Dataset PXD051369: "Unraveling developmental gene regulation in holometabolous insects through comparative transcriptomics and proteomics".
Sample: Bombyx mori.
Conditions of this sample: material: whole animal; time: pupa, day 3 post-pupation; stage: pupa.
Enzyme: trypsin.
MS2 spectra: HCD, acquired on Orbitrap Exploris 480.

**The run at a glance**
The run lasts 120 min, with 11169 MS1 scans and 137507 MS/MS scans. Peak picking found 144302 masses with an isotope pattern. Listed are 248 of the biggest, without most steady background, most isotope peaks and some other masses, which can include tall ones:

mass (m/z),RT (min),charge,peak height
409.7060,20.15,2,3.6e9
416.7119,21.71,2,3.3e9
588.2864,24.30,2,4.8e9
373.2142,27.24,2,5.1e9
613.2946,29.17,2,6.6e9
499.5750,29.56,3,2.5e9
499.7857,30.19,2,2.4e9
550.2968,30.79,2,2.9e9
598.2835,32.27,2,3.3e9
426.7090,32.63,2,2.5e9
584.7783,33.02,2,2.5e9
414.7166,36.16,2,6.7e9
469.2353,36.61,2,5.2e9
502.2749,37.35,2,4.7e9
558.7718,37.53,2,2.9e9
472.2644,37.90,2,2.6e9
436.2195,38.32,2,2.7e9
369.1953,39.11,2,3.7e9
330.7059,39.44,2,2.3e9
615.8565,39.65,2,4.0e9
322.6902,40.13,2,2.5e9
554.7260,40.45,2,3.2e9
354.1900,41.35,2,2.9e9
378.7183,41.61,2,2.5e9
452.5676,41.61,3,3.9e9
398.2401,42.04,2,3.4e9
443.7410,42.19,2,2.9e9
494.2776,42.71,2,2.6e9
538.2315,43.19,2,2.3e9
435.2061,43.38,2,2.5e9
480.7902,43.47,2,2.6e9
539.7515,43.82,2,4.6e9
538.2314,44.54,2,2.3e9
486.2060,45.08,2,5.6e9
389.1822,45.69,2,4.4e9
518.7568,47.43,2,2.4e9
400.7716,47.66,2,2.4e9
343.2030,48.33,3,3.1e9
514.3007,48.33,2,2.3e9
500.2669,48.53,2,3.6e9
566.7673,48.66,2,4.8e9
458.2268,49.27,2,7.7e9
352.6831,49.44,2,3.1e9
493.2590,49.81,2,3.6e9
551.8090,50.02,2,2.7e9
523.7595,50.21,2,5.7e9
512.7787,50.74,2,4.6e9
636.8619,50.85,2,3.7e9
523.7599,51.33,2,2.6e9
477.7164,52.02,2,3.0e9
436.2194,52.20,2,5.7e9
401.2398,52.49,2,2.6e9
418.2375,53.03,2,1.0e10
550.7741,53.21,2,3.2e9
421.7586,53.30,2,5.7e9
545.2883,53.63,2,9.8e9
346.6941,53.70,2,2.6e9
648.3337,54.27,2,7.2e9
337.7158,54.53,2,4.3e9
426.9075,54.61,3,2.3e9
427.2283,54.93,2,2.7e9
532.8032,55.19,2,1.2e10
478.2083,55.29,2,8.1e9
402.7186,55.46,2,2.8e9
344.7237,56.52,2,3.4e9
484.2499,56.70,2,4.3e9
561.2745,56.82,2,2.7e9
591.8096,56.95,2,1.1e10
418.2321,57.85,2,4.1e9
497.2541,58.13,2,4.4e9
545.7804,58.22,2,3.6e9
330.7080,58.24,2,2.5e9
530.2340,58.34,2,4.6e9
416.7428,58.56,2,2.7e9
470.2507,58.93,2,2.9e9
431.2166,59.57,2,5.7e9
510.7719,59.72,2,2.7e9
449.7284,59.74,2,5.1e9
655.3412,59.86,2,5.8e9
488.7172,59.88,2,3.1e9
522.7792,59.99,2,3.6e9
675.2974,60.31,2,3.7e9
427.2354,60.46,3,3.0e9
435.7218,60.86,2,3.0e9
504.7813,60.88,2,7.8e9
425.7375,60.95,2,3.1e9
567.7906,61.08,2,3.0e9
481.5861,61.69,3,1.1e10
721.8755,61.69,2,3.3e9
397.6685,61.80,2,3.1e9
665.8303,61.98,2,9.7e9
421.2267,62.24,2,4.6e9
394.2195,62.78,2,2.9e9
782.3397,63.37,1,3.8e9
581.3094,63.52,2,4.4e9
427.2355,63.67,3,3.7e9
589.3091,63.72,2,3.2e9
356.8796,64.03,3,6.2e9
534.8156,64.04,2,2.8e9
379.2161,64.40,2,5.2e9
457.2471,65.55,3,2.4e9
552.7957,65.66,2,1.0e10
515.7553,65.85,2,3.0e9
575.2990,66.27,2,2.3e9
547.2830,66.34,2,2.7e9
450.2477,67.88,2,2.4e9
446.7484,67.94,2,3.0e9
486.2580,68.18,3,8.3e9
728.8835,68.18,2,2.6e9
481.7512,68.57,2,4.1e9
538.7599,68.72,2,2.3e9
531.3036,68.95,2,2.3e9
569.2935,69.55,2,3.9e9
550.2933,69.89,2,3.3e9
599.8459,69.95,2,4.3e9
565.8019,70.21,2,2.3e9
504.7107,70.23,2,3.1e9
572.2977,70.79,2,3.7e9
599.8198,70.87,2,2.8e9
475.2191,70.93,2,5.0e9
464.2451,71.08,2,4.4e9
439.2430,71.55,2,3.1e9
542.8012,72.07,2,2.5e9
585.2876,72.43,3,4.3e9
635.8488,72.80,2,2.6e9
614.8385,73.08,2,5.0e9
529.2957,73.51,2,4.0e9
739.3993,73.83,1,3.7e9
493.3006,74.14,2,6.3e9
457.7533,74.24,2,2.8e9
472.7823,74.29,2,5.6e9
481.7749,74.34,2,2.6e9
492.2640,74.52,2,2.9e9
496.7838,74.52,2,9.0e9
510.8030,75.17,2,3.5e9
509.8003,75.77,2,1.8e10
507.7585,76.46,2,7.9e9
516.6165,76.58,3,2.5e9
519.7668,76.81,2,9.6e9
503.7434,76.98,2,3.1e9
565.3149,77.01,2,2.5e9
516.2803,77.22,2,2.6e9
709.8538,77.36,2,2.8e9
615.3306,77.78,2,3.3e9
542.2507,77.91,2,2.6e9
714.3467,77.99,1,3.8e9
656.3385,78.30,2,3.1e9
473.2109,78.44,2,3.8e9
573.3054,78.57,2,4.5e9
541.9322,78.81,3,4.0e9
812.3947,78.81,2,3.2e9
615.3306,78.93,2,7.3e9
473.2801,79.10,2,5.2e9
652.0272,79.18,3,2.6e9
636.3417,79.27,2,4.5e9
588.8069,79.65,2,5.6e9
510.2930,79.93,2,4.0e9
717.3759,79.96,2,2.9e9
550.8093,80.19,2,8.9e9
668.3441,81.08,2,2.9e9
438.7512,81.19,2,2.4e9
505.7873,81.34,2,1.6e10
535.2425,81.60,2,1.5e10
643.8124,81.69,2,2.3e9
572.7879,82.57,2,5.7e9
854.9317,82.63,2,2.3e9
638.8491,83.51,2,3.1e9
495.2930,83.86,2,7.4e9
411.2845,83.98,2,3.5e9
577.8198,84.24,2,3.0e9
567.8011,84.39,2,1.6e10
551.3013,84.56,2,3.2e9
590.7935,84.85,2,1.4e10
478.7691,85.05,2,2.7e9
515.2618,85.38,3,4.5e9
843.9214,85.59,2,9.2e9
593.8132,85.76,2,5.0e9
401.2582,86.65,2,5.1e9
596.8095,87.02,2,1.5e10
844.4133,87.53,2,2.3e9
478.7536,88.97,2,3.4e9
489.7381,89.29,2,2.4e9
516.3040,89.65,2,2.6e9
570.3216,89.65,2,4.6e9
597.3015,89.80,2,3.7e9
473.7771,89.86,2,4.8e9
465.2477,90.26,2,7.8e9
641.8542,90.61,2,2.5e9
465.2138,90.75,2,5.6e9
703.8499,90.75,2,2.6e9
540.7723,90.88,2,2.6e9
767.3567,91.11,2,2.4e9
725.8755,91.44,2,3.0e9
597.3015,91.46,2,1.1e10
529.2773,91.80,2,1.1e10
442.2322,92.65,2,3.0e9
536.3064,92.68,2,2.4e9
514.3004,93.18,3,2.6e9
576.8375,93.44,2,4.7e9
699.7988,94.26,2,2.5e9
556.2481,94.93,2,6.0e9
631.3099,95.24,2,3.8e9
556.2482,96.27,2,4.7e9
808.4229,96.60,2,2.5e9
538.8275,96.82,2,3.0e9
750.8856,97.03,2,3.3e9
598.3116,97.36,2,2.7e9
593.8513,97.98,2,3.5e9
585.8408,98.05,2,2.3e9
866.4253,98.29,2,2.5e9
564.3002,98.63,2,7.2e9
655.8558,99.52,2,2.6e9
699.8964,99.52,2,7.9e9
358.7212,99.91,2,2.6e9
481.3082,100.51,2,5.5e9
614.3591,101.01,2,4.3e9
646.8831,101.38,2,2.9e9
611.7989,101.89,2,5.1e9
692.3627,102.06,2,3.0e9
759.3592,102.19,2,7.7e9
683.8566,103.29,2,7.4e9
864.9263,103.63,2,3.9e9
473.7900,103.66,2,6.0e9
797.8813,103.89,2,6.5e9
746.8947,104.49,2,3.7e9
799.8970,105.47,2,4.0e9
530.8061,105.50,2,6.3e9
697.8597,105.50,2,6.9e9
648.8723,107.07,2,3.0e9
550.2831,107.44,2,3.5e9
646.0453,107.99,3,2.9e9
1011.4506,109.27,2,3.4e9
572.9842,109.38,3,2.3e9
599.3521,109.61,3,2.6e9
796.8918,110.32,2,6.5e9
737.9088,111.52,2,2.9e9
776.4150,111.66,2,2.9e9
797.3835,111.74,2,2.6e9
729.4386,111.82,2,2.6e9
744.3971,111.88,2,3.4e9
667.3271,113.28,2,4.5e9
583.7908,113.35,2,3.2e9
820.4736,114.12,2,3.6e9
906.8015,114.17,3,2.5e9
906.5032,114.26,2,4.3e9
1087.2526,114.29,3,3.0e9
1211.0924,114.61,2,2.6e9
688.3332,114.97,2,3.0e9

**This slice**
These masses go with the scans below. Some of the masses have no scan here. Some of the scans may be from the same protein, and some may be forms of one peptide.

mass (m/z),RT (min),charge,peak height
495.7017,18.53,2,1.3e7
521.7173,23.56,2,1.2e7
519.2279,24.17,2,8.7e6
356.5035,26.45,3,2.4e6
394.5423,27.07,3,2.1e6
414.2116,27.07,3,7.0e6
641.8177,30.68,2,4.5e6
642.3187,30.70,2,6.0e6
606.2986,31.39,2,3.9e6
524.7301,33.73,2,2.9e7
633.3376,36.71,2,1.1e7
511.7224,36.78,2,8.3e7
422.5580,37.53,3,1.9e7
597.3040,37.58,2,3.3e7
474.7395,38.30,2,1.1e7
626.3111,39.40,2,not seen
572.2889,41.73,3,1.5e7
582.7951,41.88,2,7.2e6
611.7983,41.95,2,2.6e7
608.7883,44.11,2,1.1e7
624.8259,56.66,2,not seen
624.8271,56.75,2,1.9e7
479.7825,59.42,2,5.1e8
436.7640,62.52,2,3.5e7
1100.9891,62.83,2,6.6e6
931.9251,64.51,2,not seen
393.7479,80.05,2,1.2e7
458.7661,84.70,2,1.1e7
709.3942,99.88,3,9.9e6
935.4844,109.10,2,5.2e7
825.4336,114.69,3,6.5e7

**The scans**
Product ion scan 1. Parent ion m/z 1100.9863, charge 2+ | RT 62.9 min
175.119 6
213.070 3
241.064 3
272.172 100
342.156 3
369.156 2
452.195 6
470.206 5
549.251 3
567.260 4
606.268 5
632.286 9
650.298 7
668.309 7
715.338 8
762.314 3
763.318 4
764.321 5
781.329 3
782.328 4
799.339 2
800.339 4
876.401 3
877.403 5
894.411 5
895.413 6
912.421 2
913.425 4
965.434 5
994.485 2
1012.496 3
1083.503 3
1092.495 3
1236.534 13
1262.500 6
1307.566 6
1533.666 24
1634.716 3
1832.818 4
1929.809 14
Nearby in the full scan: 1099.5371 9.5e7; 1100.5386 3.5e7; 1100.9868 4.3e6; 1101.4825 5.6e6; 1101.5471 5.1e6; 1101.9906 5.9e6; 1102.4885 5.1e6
Fragment matches:
175.119  y_1
213.070  a_2
241.064  b_2
272.172  y_2
369.156  b_3
549.251  b_5-H2O
567.260  b_5
650.298  b_6-H2O
668.309  b_6
715.338  y_7
876.401  b_8-H2O
894.411  b_8
965.434  b_9
1236.534  y_11
1307.566  y_12
1533.666  y_14
1634.716  y_15
1832.818  y_17
1929.809  b_18
Potential peptides:
1) C[Pyro-carbamidomethyl]PKPTTPEAPTC[Carbamidomethyl]YPGSSDPR - about even
Protein: ZP domain-containing protein (A0A8R2R2X4), if the peptide is right

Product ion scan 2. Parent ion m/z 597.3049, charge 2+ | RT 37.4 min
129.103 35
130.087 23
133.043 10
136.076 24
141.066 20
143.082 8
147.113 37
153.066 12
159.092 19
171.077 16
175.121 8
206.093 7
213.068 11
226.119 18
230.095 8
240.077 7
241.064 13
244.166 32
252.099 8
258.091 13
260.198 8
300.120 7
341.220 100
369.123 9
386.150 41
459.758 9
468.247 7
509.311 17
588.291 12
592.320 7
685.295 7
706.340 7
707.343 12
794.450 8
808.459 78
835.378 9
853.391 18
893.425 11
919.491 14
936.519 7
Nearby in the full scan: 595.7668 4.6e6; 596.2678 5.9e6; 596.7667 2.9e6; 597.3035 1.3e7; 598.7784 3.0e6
Fragment matches:
129.103  y_1-H2O
130.087  y_1-NH3
133.043  a_1
147.113  y_1
226.119  internal PQ
230.095  a_2
244.166  y_2
258.091  b_2
341.220  y_3
369.123  b_3-NH3
386.150  b_3
459.758  y_9-H2O 2+
468.247  internal PTTPA
509.311  y_5
685.295  b_6
808.459  y_8
835.378  b_8-H2O
853.391  b_8
919.491  y_9-NH3
936.519  y_9
Potential peptides:
1) C[Carbamidomethyl]PQPTTPAPPK - almost certain
Protein: ZP domain-containing protein (A0A8R2R2X4)

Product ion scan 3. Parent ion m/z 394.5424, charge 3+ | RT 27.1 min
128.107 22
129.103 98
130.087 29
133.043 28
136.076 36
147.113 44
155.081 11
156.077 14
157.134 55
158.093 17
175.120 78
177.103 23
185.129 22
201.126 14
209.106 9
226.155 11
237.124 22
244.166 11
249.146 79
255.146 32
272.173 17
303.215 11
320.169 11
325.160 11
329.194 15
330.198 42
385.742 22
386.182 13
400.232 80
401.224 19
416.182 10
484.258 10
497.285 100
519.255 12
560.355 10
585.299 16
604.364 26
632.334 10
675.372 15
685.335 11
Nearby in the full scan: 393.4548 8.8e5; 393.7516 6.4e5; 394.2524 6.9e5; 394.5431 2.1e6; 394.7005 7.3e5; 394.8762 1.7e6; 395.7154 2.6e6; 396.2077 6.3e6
Fragment matches:
133.043  a_1
155.081  internal PG
158.093  y_1-NH3
175.120  y_1
226.155  internal PK
249.146  y_5 2+
255.146  y_2-NH3
272.173  y_2
400.232  y_4
497.285  y_5
685.335  b_6
Potential peptides:
1) C[Carbamidomethyl]PKPTTPGAPR - highly likely
Protein: ZP domain-containing protein (A0A8R2R2X4)

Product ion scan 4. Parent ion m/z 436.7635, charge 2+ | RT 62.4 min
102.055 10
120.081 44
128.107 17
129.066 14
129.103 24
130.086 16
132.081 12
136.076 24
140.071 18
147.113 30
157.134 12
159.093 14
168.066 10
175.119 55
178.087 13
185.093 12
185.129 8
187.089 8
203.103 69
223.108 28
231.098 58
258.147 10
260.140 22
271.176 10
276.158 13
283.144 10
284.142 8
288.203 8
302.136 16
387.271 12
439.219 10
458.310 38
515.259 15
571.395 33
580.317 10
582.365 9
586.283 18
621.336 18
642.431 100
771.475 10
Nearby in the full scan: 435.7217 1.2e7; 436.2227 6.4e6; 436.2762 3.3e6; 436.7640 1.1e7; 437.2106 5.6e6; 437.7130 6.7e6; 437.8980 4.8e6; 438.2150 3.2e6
Fragment matches:
102.055  immonium E
157.134  internal AL-CO
175.119  y_1
185.129  internal AL
203.103  a_2
231.098  b_2
271.176  y_2-NH3
288.203  y_2
302.136  b_3
387.271  y_3
458.310  y_4
571.395  y_5
642.431  y_6
771.475  y_7
Potential peptides:
1) TEALAVLR - almost certain
Protein: Major facilitator superfamily (MFS) profile domain-containing protein (A0A8R2QXB4)

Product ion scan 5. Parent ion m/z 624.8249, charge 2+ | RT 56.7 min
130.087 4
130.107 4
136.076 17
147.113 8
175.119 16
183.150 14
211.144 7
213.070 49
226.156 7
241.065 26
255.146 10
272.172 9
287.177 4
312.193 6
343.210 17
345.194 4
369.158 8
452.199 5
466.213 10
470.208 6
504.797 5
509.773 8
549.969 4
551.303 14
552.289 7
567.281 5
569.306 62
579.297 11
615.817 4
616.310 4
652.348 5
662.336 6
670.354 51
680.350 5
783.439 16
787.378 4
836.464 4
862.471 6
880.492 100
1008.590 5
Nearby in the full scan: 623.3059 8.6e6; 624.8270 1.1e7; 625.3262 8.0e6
Fragment matches:
175.119  y_1
183.150  internal PI-CO
211.144  internal PI
213.070  a_2
226.156  internal PK
241.065  b_2
255.146  y_2-NH3
272.172  y_2
312.193  internal PIT
343.210  y_3
369.158  b_3
466.213  b_4
504.797  y_9 2+
551.303  a_5
569.306  y_5
579.297  b_5
615.817  p-H2O 2+
616.310  p-NH3 2+
652.348  y_6-H2O
662.336  b_6-H2O
670.354  y_6
680.350  b_6
783.439  y_7
880.492  y_8
1008.590  y_9
Potential peptides:
1) C[Pyro-carbamidomethyl]PKPITPEAPR - more likely than not
Protein: ZP domain-containing protein (A0A8R2R2X4), if the peptide is right

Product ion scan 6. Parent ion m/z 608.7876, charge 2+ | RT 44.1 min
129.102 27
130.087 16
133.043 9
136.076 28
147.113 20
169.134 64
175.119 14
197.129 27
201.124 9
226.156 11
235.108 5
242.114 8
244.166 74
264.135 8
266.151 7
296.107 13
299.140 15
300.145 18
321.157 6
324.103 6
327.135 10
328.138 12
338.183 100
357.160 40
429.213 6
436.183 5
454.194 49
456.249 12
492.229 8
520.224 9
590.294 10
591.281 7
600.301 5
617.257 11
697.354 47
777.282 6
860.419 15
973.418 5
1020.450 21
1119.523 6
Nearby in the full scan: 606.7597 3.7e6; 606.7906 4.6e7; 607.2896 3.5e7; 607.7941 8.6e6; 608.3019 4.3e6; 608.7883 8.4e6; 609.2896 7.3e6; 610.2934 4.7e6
Fragment matches:
129.102  y_1-H2O
130.087  y_1-NH3
133.043  immonium C(cam)
136.076  immonium Y
147.113  y_1
169.134  a_2
197.129  b_2
226.156  y_2-H2O
242.114  internal PGS
244.166  y_2
296.107  internal C[Carbamidomethyl]Y-CO
324.103  internal C[Carbamidomethyl]Y
357.160  b_3
454.194  internal PGSPD
456.249  y_4
492.229  a_4
520.224  b_4
600.301  y_6
697.354  y_7
860.419  y_8
973.418  b_9
1020.450  y_9
1119.523  y_10
Potential peptides:
1) PVC[Carbamidomethyl]YPGSPDPK - almost certain
Protein: ZP domain-containing protein (A0A8R2R2X4)

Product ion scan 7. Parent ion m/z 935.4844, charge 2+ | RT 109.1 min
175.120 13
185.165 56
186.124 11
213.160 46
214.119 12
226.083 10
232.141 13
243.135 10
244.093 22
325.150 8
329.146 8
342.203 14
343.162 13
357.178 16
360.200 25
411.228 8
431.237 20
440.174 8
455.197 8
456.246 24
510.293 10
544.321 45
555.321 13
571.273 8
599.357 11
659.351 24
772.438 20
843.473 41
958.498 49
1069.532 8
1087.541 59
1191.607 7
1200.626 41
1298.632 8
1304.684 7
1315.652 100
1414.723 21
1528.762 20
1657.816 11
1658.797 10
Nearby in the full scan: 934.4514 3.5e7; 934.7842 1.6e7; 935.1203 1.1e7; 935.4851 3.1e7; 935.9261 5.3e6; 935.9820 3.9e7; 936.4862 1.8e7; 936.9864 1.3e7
Fragment matches:
175.120  y_1
185.165  a_2
186.124  internal NV-CO
213.160  b_2
214.119  internal NV
226.083  internal EN-H2O
232.141  y_2
243.135  internal LE
244.093  internal EN
325.150  internal ENV-H2O
329.146  internal NVD
342.203  b_3
343.162  internal ENV
357.178  internal LEN
360.200  y_4
431.237  y_5
456.246  b_4
544.321  y_6
555.321  b_5
659.351  y_7
772.438  y_8
843.473  y_9
958.498  y_10
1069.532  y_11-H2O
1087.541  y_11
1200.626  y_12
1298.632  y_13-NH3
1315.652  y_13
1414.723  y_14
1528.762  y_15
1657.816  y_16
Potential peptides:
1) VLENVDLEDALDLAGAGR - almost certain
Protein: Major facilitator superfamily (MFS) profile domain-containing protein (A0A8R2QXB4)

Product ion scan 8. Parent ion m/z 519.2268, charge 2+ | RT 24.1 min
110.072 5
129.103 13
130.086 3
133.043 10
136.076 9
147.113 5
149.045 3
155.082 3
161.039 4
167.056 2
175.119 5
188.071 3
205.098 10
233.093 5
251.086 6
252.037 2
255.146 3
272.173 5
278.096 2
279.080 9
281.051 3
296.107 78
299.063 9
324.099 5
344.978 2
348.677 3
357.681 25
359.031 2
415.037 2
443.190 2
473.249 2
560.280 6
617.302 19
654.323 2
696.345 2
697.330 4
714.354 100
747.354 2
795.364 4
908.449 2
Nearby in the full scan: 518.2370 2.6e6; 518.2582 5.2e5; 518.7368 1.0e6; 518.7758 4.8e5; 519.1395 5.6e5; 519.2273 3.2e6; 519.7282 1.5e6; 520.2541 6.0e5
Fragment matches:
133.043  a_1
136.076  immonium Y
155.082  internal PG
175.119  y_1
255.146  y_2-NH3
272.173  y_2
296.107  a_2
324.099  b_2
348.677  y_7-H2O 2+
357.681  y_7 2+
443.190  internal PGSSN
473.249  y_4
560.280  y_5
617.302  y_6
696.345  y_7-H2O
697.330  y_7-NH3
714.354  y_7
Potential peptides:
1) C[Carbamidomethyl]YPGSSNPR - almost certain
Protein: ZP domain-containing protein (A0A8R2R2X4)

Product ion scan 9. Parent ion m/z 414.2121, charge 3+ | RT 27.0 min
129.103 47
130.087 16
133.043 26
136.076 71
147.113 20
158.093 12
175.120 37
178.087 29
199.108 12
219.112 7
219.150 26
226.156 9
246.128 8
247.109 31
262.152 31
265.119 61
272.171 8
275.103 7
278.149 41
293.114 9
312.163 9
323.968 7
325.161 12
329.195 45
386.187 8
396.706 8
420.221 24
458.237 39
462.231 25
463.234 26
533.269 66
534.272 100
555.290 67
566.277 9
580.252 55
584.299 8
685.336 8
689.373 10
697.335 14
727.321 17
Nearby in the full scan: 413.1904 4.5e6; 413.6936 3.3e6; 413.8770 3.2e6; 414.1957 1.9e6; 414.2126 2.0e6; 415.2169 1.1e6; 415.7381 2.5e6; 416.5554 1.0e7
Fragment matches:
133.043  a_1
158.093  y_1-NH3
175.120  y_1
272.171  y_2
278.149  y_5 2+
329.195  y_3
386.187  b_3
458.237  y_4
555.290  y_5
566.277  b_5-H2O
685.336  b_6
Potential peptides:
1) C[Carbamidomethyl]PKPTTPEGPR via the M+1 peak - almost certain
Protein: ZP domain-containing protein (A0A8R2R2X4)

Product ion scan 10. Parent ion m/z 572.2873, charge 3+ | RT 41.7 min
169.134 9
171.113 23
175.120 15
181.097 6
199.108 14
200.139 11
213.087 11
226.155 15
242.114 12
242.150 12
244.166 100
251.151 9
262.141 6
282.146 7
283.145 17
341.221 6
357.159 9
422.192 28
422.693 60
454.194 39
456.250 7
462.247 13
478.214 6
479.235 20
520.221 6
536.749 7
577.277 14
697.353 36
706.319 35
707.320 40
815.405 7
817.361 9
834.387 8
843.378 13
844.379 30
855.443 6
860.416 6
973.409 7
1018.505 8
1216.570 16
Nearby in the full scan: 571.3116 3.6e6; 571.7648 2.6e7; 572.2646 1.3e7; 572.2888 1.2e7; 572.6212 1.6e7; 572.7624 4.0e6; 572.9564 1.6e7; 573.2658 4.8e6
Compared with scan 6, the neutral mass is about 498.28 Da heavier. The peaks in common include that scan's y_2, y_4, y_7 and y_8. Shifted by that mass: scan 6's b_3 to 855.443 (b_8 here), b_4 to 1018.505 (b_9 here).
Fragment matches:
171.113  a_2
181.097  b_2-H2O
199.108  b_2
226.155  y_2-H2O
242.114  internal PGS
244.166  y_2
282.146  b_3-H2O
357.159  internal PVC[Carbamidomethyl]
454.194  internal PGSPD
456.250  y_4
520.221  internal PVC[Carbamidomethyl]Y
697.353  y_7
855.443  b_8
860.416  y_8
1018.505  b_9
1216.570  y_11
Potential peptides:
1) PTTAKPVC[Carbamidomethyl]YPGSPDPK - highly likely
Protein: ZP domain-containing protein (A0A8R2R2X4)

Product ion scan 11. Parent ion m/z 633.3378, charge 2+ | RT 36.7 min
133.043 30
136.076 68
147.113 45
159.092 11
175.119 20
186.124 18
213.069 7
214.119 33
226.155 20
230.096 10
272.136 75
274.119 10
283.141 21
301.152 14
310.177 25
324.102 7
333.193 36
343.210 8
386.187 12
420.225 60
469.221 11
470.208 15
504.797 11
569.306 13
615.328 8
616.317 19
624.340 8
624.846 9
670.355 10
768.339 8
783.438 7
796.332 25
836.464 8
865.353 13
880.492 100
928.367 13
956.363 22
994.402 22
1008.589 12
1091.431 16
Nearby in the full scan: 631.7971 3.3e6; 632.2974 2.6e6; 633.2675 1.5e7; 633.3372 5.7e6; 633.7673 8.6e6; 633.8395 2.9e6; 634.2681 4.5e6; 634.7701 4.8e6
Fragment matches:
133.043  a_1
175.119  y_1
230.096  a_2
343.210  y_3
386.187  b_3
504.797  y_9 2+
569.306  y_5
624.340  p-H2O 2+
624.846  p-H2O 2+ isotope
670.355  y_6
783.438  y_7
880.492  y_8
1008.589  y_9
Potential peptides:
1) C[Carbamidomethyl]PKPITPEAPR - almost certain
Protein: ZP domain-containing protein (A0A8R2R2X4)

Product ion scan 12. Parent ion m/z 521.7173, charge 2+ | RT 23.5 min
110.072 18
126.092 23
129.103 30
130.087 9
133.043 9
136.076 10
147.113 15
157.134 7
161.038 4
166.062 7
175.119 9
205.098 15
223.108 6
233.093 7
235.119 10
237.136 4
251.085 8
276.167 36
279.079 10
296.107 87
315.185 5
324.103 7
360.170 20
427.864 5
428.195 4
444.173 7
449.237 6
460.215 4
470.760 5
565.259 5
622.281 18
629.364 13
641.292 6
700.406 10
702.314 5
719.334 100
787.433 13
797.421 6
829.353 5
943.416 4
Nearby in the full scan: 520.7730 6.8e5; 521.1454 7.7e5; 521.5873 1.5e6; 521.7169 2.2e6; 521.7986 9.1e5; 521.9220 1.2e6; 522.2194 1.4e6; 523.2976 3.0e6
Fragment matches:
133.043  a_1
136.076  immonium Y
175.119  y_1
276.167  y_2
296.107  a_2
324.103  b_2
360.170  y_7 2+
444.173  internal PGSSD
460.215  y_4-H2O
565.259  y_5
622.281  y_6
702.314  y_7-NH3
719.334  y_7
Potential peptides:
1) C[Carbamidomethyl]YPGSSDTR - almost certain
Protein: ZP domain-containing protein (A0A8R2R2X4)

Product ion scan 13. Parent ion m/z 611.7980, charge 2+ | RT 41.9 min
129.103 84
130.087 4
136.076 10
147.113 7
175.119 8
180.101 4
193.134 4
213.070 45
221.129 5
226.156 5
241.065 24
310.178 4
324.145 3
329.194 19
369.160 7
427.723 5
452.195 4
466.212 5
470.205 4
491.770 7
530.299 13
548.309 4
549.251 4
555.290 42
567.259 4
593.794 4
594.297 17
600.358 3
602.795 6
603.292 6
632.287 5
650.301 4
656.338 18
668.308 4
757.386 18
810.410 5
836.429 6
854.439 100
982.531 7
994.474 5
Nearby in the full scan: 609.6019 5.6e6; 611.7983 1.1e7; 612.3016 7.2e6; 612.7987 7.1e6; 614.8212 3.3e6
Fragment matches:
175.119  y_1
213.070  a_2
226.156  internal PK
241.065  b_2
329.194  y_3
369.160  b_3
427.723  y_8 2+
466.212  b_4
491.770  y_9 2+
549.251  b_5-H2O
555.290  y_5
567.259  b_5
602.795  p-H2O 2+
603.292  p-H2O 2+ isotope
650.301  b_6-H2O
656.338  y_6
668.308  b_6
757.386  y_7
836.429  y_8-H2O
854.439  y_8
982.531  y_9
Potential peptides:
1) C[Pyro-carbamidomethyl]PKPTTPEGPR - more likely than not
Protein: ZP domain-containing protein (A0A8R2R2X4), if the peptide is right

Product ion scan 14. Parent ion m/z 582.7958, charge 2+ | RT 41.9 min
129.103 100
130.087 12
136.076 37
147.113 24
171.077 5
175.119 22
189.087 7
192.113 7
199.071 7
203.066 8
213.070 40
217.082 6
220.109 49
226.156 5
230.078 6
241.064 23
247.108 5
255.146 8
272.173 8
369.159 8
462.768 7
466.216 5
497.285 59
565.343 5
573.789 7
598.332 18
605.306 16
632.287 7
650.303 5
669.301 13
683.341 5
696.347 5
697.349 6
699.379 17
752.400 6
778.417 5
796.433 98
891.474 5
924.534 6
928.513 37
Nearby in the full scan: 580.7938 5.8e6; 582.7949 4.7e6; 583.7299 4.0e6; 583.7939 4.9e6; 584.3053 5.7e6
Relative to scan 3, this peptide measures about 17.03 Da lighter. Shared peaks include scan 3's y_1, y_2 and y_5.
Fragment matches:
175.119  y_1
213.070  a_2
226.156  internal PK
241.064  b_2
255.146  y_2-NH3
272.173  y_2
369.159  b_3
462.768  y_9 2+
466.216  b_4
497.285  y_5
573.789  p-H2O 2+
598.332  y_6
650.303  b_6-H2O
699.379  y_7
778.417  y_8-H2O
796.433  y_8
924.534  y_9
Potential peptides:
1) C[Pyro-carbamidomethyl]PKPTTPGAPR - more likely than not
Protein: ZP domain-containing protein (A0A8R2R2X4), if the peptide is right

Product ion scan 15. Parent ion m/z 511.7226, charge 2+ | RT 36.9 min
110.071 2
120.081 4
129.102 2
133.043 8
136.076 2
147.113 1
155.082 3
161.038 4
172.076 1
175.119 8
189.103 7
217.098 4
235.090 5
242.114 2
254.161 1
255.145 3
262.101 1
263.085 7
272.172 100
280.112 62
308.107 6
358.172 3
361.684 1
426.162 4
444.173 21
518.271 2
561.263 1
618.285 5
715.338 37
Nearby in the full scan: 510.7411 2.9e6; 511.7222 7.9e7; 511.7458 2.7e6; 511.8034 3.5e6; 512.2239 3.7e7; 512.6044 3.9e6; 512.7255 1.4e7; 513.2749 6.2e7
Fragment matches:
120.081  immonium F
133.043  a_1
155.082  internal PG
175.119  y_1
242.114  internal PGS
254.161  y_2-H2O
255.145  y_2-NH3
272.172  y_2
280.112  a_2
308.107  b_2
358.172  y_7 2+
444.173  b_4-H2O
561.263  y_5
618.285  y_6
715.338  y_7
Potential peptides:
1) C[Carbamidomethyl]FPGSSDPR - almost certain
Protein: ZP domain-containing protein (A0A8R2R2X4)

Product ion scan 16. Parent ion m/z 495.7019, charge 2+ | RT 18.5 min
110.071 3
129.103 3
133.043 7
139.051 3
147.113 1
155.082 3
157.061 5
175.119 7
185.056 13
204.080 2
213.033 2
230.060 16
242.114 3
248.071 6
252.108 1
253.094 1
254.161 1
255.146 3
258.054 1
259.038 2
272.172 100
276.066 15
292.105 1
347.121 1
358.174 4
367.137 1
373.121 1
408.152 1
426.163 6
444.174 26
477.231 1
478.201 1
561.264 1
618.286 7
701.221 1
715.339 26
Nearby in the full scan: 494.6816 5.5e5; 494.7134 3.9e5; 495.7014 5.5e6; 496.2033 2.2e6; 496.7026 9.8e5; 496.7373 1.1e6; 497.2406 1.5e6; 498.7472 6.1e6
Fragment matches:
133.043  a_1
155.082  internal PG
175.119  y_1
242.114  internal PGS
248.071  a_2
254.161  y_2-H2O
255.146  y_2-NH3
258.054  b_2-H2O
272.172  y_2
276.066  b_2
347.121  internal GSSD
358.174  y_7 2+
373.121  b_3
444.174  internal PGSSD
561.264  y_5
618.286  y_6
701.221  b_7-H2O
715.339  y_7
Potential peptides:
1) C[Carbamidomethyl]DPGSSDPR - almost certain
Protein: ZP domain-containing protein (A0A8R2R2X4)

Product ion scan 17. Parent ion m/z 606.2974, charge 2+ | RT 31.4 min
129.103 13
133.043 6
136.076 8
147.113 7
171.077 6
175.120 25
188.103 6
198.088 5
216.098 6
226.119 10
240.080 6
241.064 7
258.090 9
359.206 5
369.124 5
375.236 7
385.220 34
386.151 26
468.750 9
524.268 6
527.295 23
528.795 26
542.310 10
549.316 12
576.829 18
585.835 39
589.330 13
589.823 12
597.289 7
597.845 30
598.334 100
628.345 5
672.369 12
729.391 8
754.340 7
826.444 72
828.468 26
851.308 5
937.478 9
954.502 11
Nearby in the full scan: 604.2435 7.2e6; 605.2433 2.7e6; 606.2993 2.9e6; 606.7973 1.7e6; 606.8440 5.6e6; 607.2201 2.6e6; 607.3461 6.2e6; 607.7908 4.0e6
Fragment matches:
133.043  a_1
175.120  y_1
240.080  b_2-H2O
258.090  b_2
359.206  y_3
369.124  b_3-NH3
386.151  b_3
468.750  y_9-H2O 2+
527.295  y_5
597.289  p-H2O 2+
628.345  y_6
729.391  y_7
826.444  y_8
937.478  y_9-NH3
954.502  y_9
Potential peptides:
1) C[Carbamidomethyl]PQPTTPAPSR - almost certain
Protein: ZP domain-containing protein (A0A8R2R2X4)
Probably mixed in: RLDRPAESLR (2+), giving y_3 375.236, b_3 385.220, y_6 672.369, y_7 828.468

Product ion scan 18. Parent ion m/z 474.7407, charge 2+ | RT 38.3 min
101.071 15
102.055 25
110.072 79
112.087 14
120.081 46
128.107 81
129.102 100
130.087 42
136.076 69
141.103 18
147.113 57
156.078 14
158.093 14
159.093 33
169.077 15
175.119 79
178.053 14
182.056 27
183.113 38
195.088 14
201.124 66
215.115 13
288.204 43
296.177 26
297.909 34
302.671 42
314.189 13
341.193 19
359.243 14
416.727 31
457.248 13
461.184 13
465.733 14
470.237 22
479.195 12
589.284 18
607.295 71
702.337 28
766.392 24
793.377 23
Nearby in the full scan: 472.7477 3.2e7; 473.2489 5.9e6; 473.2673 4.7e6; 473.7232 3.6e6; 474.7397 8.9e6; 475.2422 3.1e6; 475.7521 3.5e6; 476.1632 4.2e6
Fragment matches: none made
Potential peptides: not identified

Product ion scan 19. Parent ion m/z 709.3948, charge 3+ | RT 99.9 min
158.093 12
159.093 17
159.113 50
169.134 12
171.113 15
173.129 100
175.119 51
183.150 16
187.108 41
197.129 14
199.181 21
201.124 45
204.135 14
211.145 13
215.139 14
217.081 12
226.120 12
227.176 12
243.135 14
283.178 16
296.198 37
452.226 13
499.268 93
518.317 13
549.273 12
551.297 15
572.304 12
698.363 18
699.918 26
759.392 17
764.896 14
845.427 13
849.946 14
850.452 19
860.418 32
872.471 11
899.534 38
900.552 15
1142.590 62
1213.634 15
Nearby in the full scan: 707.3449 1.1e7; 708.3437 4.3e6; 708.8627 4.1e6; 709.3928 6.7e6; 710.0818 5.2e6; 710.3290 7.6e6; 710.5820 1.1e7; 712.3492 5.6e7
Fragment matches: none made
Potential peptides: no peptide assigned

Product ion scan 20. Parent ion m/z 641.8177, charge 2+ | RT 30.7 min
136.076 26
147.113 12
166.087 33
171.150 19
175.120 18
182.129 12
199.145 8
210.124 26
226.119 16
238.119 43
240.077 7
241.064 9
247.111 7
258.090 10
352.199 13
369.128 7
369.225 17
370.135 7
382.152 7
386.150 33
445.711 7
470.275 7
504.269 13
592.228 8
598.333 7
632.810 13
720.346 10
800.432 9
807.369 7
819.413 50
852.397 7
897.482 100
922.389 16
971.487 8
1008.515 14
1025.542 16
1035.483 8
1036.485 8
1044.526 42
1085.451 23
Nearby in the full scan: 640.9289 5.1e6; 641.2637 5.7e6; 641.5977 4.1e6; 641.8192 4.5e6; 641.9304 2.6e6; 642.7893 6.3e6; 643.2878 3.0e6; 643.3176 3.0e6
Fragment matches:
175.120  y_1
226.119  internal PQ
258.090  b_2
352.199  y_3-NH3
369.128  b_3-NH3
369.225  y_3
386.150  b_3
470.275  y_4
504.269  y_9-H2O 2+
598.333  y_5
632.810  p-H2O 2+
800.432  y_7
897.482  y_8
1008.515  y_9-NH3
1025.542  y_9
Potential peptides:
1) C[Carbamidomethyl]PQPTTQTPPR - almost certain
Protein: ZP domain-containing protein (A0A8R2R2X4)

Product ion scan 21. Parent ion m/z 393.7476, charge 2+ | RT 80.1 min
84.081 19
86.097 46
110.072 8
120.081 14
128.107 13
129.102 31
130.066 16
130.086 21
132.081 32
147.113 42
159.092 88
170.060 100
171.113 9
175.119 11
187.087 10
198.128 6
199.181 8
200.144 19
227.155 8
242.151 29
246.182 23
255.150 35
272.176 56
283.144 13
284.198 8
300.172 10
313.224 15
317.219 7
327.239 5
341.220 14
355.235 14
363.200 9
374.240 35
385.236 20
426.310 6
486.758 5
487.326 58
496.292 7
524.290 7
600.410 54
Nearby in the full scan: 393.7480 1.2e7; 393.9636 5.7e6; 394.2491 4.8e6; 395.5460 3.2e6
Fragment matches:
84.081  immonium K-NH3
86.097  immonium L/I
129.102  y_1-H2O
130.086  y_1-NH3
147.113  y_1
159.092  immonium W
171.113  internal LG
242.151  internal LGA
246.182  y_2
272.176  a_2
284.198  internal LLG
300.172  b_2
317.219  y_3
341.220  internal LGAV
355.235  internal LLGA
374.240  y_4
385.236  p-NH3 2+
487.326  y_5
600.410  y_6
Potential peptides:
1) WLLGAVK - almost certain
Protein: Geranylgeranyl transferase type-2 subunit alpha (A0A8R1WN39)

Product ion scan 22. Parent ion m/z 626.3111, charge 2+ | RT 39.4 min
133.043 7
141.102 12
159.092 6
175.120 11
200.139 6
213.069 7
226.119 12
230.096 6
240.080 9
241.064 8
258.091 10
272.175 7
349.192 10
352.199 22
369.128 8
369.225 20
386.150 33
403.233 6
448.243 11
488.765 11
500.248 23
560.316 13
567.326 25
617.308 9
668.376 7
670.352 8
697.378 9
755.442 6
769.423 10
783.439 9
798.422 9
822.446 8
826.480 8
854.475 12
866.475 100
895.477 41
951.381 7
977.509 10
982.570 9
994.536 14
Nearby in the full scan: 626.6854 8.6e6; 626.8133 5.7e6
Fragment matches:
133.043  a_1
175.120  y_1
226.119  internal PQ
230.096  a_2
240.080  b_2-H2O
258.091  b_2
272.175  y_2
352.199  y_3-NH3
369.128  b_3-NH3
369.225  y_3
386.150  b_3
488.765  y_9-H2O 2+
567.326  y_5
617.308  p-H2O 2+
668.376  y_6
769.423  y_7
866.475  y_8
977.509  y_9-NH3
994.536  y_9
Potential peptides:
1) C[Carbamidomethyl]PQPTTPTPPR - almost certain
Protein: ZP domain-containing protein (A0A8R2R2X4)

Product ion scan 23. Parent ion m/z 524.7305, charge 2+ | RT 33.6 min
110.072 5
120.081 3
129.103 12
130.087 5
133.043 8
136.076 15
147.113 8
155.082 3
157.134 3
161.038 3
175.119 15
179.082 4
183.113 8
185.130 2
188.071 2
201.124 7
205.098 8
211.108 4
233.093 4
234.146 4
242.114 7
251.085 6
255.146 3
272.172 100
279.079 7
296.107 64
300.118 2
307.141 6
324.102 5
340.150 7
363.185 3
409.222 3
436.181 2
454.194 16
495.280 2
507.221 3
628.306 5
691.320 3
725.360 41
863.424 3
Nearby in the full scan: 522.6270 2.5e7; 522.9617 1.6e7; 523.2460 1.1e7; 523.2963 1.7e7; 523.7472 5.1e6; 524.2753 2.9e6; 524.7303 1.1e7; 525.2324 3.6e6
Fragment matches:
133.043  a_1
136.076  immonium Y
155.082  internal PG
175.119  y_1
242.114  internal PGS
255.146  y_2-NH3
272.172  y_2
296.107  a_2
300.118  internal SPD
324.102  b_2
363.185  y_7 2+
454.194  internal PGSPD
628.306  y_6
725.360  y_7
Potential peptides:
1) C[Carbamidomethyl]YPGSPDPR - highly likely
Protein: ZP domain-containing protein (A0A8R2R2X4)

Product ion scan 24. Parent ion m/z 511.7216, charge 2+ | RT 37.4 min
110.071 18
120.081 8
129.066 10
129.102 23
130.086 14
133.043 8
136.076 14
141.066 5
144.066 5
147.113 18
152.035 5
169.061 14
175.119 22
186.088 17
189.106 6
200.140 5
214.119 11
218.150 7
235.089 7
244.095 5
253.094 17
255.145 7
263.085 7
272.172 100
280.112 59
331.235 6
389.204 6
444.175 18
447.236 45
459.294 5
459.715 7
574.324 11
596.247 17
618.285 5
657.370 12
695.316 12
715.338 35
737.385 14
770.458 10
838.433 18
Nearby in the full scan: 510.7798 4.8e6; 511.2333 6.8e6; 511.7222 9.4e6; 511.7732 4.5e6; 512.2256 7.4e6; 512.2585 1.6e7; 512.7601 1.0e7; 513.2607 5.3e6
The same precursor as scan 15. The peaks in common include that scan's y_1, y_2, y_6 and y_7.
Fragment matches:
120.081  immonium F
133.043  a_1
175.119  y_1
255.145  y_2-NH3
272.172  y_2
280.112  a_2
444.175  b_4-H2O
618.285  y_6
715.338  y_7
Potential peptides:
1) C[Carbamidomethyl]FPGSSDPR - almost certain
Protein: ZP domain-containing protein (A0A8R2R2X4)
Probably mixed in: GQTYDQLAK (2+), giving y_1 147.113, b_2 186.088, y_2 218.150, y_3 331.235, y_4 459.294, y_6 737.385, y_7 838.433

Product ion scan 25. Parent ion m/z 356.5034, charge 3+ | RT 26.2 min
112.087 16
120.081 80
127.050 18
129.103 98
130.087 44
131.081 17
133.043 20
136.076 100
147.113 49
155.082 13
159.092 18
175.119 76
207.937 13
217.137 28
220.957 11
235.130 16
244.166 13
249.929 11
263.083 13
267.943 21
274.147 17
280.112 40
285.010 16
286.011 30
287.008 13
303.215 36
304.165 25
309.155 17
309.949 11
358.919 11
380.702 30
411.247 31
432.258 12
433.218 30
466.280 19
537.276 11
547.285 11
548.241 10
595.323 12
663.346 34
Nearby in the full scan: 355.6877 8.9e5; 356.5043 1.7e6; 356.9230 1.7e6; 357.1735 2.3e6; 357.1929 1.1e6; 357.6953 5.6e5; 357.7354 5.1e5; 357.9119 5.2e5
Fragment matches:
112.087  immonium R-NH3
120.081  immonium F
133.043  a_1
175.119  y_1
280.112  a_2
303.215  y_2
380.702  y_7 2+
663.346  y_6
Potential peptides:
1) C[Carbamidomethyl]FPGSTDKR - almost certain
Protein: ZP domain-containing protein (A0A8R2R2X4)

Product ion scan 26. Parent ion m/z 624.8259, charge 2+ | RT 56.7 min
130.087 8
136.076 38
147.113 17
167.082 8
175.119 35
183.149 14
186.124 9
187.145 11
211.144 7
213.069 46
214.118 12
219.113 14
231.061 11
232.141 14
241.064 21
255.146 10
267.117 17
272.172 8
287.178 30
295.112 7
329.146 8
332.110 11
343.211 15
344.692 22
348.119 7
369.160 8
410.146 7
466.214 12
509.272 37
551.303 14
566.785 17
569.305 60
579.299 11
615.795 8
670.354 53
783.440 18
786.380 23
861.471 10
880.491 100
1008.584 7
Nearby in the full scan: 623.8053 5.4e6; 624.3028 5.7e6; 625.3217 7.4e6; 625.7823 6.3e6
Relative to scan 11, this peptide measures about 17.02 Da lighter. Recurring here: that scan's y_1, y_3, y_5, y_6, y_7, y_8 and y_9. Shifted by that mass: scan 11's b_3 to 369.160.
Fragment matches:
175.119  y_1
183.149  internal PI-CO
211.144  internal PI
213.069  a_2
241.064  b_2
255.146  y_2-NH3
272.172  y_2
343.211  y_3
369.160  b_3
466.214  b_4
551.303  a_5
569.305  y_5
579.299  b_5
670.354  y_6
783.440  y_7
880.491  y_8
1008.584  y_9
Potential peptides:
1) C[Pyro-carbamidomethyl]PKPITPEAPR - more likely than not
Protein: ZP domain-containing protein (A0A8R2R2X4), if the peptide is right

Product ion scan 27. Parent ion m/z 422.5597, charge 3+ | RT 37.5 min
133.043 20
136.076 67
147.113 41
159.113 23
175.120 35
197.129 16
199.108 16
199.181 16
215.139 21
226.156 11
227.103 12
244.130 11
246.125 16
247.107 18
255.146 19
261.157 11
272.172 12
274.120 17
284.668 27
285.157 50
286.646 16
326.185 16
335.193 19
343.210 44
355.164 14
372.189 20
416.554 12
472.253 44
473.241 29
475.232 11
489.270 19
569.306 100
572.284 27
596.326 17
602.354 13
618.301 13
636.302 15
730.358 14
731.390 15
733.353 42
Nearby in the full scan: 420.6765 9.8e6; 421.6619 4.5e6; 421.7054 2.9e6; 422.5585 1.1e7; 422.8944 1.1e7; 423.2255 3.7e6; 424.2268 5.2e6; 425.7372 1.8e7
The same neutral mass as scan 11, in a different charge state. The peaks in common include scan 11's y_1, y_3 and y_5.
Fragment matches:
133.043  a_1
175.120  y_1
255.146  y_2-NH3
272.172  y_2
285.157  y_5 2+
326.185  y_3-NH3
343.210  y_3
416.554  p-H2O 3+
472.253  y_4
569.306  y_5
596.326  b_5
Potential peptides:
1) C[Carbamidomethyl]PKPITPEAPR - almost certain
Protein: ZP domain-containing protein (A0A8R2R2X4)

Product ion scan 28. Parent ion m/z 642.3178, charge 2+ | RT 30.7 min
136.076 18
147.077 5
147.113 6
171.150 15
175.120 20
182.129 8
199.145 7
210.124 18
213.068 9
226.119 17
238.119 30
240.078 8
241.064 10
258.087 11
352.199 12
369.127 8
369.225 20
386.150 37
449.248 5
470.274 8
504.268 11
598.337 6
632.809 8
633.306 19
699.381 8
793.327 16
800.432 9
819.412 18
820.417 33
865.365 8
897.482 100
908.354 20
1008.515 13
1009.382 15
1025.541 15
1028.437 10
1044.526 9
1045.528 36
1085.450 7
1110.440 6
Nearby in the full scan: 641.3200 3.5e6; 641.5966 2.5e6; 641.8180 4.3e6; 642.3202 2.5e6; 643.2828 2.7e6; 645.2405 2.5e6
Fragment matches:
175.120  y_1
226.119  internal PQ
240.078  b_2-H2O
352.199  y_3-NH3
369.127  b_3-NH3
369.225  y_3
386.150  b_3
449.248  y_8 2+
470.274  y_4
504.268  y_9-H2O 2+
598.337  y_5
632.809  p-H2O 2+
633.306  p-NH3 2+
699.381  y_6
800.432  y_7
897.482  y_8
1008.515  y_9-NH3
1025.541  y_9
Potential peptides:
1) C[Carbamidomethyl]PQPTTQTPPR via the M+1 peak - almost certain
Protein: ZP domain-containing protein (A0A8R2R2X4)

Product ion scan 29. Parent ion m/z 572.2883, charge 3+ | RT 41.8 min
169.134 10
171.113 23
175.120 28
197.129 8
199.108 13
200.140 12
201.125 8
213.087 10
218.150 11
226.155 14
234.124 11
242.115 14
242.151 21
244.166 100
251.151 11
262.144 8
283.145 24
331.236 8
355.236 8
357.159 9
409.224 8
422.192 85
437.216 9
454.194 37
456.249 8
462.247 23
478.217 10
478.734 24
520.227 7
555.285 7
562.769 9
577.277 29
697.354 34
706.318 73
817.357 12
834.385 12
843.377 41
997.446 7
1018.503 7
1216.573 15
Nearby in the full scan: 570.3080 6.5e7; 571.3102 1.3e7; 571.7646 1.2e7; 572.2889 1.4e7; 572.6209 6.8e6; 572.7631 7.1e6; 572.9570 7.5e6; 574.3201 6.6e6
Same precursor as scan 10 and at about the same time. The peaks in common include that scan's b_2, b_9, y_2, y_4, y_7 and y_11.
Fragment matches:
169.134  internal PV-CO
171.113  a_2
197.129  internal PV
199.108  b_2
200.140  internal AK
213.087  internal PD
226.155  y_2-H2O
242.115  internal PGS
244.166  y_2
357.159  internal PVC[Carbamidomethyl]
454.194  internal PGSPD
456.249  y_4
520.227  internal PVC[Carbamidomethyl]Y
697.354  y_7
1018.503  b_9
1216.573  y_11
Potential peptides:
1) PTTAKPVC[Carbamidomethyl]YPGSPDPK - more likely than not
Protein: ZP domain-containing protein (A0A8R2R2X4), if the peptide is right

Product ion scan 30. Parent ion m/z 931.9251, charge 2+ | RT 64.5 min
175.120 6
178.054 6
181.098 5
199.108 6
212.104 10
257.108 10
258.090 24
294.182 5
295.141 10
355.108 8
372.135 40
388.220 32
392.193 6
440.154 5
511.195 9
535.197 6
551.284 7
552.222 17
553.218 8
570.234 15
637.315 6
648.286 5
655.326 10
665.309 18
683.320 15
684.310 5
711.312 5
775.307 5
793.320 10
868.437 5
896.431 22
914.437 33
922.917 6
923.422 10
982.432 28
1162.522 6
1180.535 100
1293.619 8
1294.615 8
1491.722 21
Fragment matches:
181.098  internal PT-H2O
199.108  internal PT
212.104  internal PN
258.090  b_2
355.108  b_3-NH3
372.135  b_3
388.220  y_4
551.284  y_5
552.222  b_5-H2O
570.234  b_5
655.326  a_6
665.309  b_6-H2O
683.320  b_6
711.312  y_6
922.917  p-H2O 2+
923.422  p-H2O 2+ isotope
982.432  y_9
1162.522  y_11-H2O
1180.535  y_11
1293.619  y_12
1294.615  y_12 isotope
1491.722  y_14
Potential peptides:
1) C[Carbamidomethyl]PNPTIPTPSSC[Carbamidomethyl]YPGSK - almost certain
Protein: ZP domain-containing protein (A0A8R2R2X4)

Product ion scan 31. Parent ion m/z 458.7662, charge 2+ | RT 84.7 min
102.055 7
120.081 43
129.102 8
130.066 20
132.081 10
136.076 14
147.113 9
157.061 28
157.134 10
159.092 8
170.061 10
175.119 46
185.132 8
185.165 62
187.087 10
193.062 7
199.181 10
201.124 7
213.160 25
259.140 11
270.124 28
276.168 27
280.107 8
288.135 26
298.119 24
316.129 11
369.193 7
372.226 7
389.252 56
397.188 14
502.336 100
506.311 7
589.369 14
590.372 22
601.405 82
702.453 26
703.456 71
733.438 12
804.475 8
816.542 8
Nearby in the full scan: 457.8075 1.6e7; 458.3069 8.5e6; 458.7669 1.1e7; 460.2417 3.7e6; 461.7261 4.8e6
Fragment matches:
102.055  a_1
159.092  immonium W
175.119  y_1
185.165  internal VL-CO
213.160  internal VL
259.140  y_2-NH3
276.168  y_2
288.135  a_2
298.119  b_2-H2O
316.129  b_2
372.226  y_3-NH3
389.252  y_3
397.188  b_3-H2O
502.336  y_4
601.405  y_5
Potential peptides:
1) EWVLLTR - almost certain
Protein: Geranylgeranyl transferase type-2 subunit alpha (A0A8R1WN39)

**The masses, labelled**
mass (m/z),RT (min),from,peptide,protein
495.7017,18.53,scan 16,C[Carbamidomethyl]DPGSSDPR,ZP domain-containing protein (A0A8R2R2X4)
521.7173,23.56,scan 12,C[Carbamidomethyl]YPGSSDTR,ZP domain-containing protein (A0A8R2R2X4)
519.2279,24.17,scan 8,C[Carbamidomethyl]YPGSSNPR,ZP domain-containing protein (A0A8R2R2X4)
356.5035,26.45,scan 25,C[Carbamidomethyl]FPGSTDKR,ZP domain-containing protein (A0A8R2R2X4)
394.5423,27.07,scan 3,C[Carbamidomethyl]PKPTTPGAPR,ZP domain-containing protein (A0A8R2R2X4)
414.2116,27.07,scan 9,C[Carbamidomethyl]PKPTTPEGPR via the M+1 peak,ZP domain-containing protein (A0A8R2R2X4)
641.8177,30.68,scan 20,C[Carbamidomethyl]PQPTTQTPPR,ZP domain-containing protein (A0A8R2R2X4)
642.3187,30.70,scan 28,C[Carbamidomethyl]PQPTTQTPPR via the M+1 peak,ZP domain-containing protein (A0A8R2R2X4)
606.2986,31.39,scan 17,C[Carbamidomethyl]PQPTTPAPSR,ZP domain-containing protein (A0A8R2R2X4)
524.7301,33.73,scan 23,C[Carbamidomethyl]YPGSPDPR,ZP domain-containing protein (A0A8R2R2X4)
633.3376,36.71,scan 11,C[Carbamidomethyl]PKPITPEAPR,ZP domain-containing protein (A0A8R2R2X4)
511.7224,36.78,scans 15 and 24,C[Carbamidomethyl]FPGSSDPR,ZP domain-containing protein (A0A8R2R2X4)
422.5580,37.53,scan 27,C[Carbamidomethyl]PKPITPEAPR,ZP domain-containing protein (A0A8R2R2X4)
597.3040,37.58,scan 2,C[Carbamidomethyl]PQPTTPAPPK,ZP domain-containing protein (A0A8R2R2X4)
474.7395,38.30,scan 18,not assigned,-
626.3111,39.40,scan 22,C[Carbamidomethyl]PQPTTPTPPR,ZP domain-containing protein (A0A8R2R2X4)
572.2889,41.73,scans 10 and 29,PTTAKPVC[Carbamidomethyl]YPGSPDPK,ZP domain-containing protein (A0A8R2R2X4)
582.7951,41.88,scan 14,C[Pyro-carbamidomethyl]PKPTTPGAPR (uncertain),"ZP domain-containing protein (A0A8R2R2X4), if the peptide is right"
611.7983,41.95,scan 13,C[Pyro-carbamidomethyl]PKPTTPEGPR (uncertain),"ZP domain-containing protein (A0A8R2R2X4), if the peptide is right"
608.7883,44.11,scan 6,PVC[Carbamidomethyl]YPGSPDPK,ZP domain-containing protein (A0A8R2R2X4)
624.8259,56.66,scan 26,C[Pyro-carbamidomethyl]PKPITPEAPR (uncertain),"ZP domain-containing protein (A0A8R2R2X4), if the peptide is right"
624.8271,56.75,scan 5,C[Pyro-carbamidomethyl]PKPITPEAPR (uncertain),"ZP domain-containing protein (A0A8R2R2X4), if the peptide is right"
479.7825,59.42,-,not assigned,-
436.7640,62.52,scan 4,TEALAVLR,Major facilitator superfamily (MFS) profile domain-containing protein (A0A8R2QXB4)
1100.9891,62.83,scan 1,C[Pyro-carbamidomethyl]PKPTTPEAPTC[Carbamidomethyl]YPGSSDPR (only a guess),"ZP domain-containing protein (A0A8R2R2X4), if the peptide is right"
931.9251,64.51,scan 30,C[Carbamidomethyl]PNPTIPTPSSC[Carbamidomethyl]YPGSK,ZP domain-containing protein (A0A8R2R2X4)
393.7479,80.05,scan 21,WLLGAVK,Geranylgeranyl transferase type-2 subunit alpha (A0A8R1WN39)
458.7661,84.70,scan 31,EWVLLTR,Geranylgeranyl transferase type-2 subunit alpha (A0A8R1WN39)
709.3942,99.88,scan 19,not assigned,-
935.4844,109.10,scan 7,VLENVDLEDALDLAGAGR,Major facilitator superfamily (MFS) profile domain-containing protein (A0A8R2QXB4)
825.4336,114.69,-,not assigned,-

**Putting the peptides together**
- Scans 2, 3, 6, 8, 9, 10, 11, 12, 15, 16, 17, 20, 22, 23, 24, 25, 27, 28 and 30: 16 peptides of ZP domain-containing protein (A0A8R2R2X4). These scans cover residues 701-716, 1765-1773, 1974-1984, 1994-2004, 2162-2170, 2242-2250, 2442-2461, 2511-2521, 2531-2550, 2688-2698, 3176-3184, 3737-3747 and 3757-3773 of its 3895 residues. Scans 1, 5, 13, 14, 26 and 29 may belong here too.
- Scans 4 and 7: 2 peptides of Major facilitator superfamily (MFS) profile domain-containing protein (A0A8R2QXB4). These scans cover residues 21-38 and 241-248 of its 502 residues.
- Scans 21 and 31: 2 peptides of Geranylgeranyl transferase type-2 subunit alpha (A0A8R1WN39). These scans cover residues 115-121 and 233-239 of its 530 residues.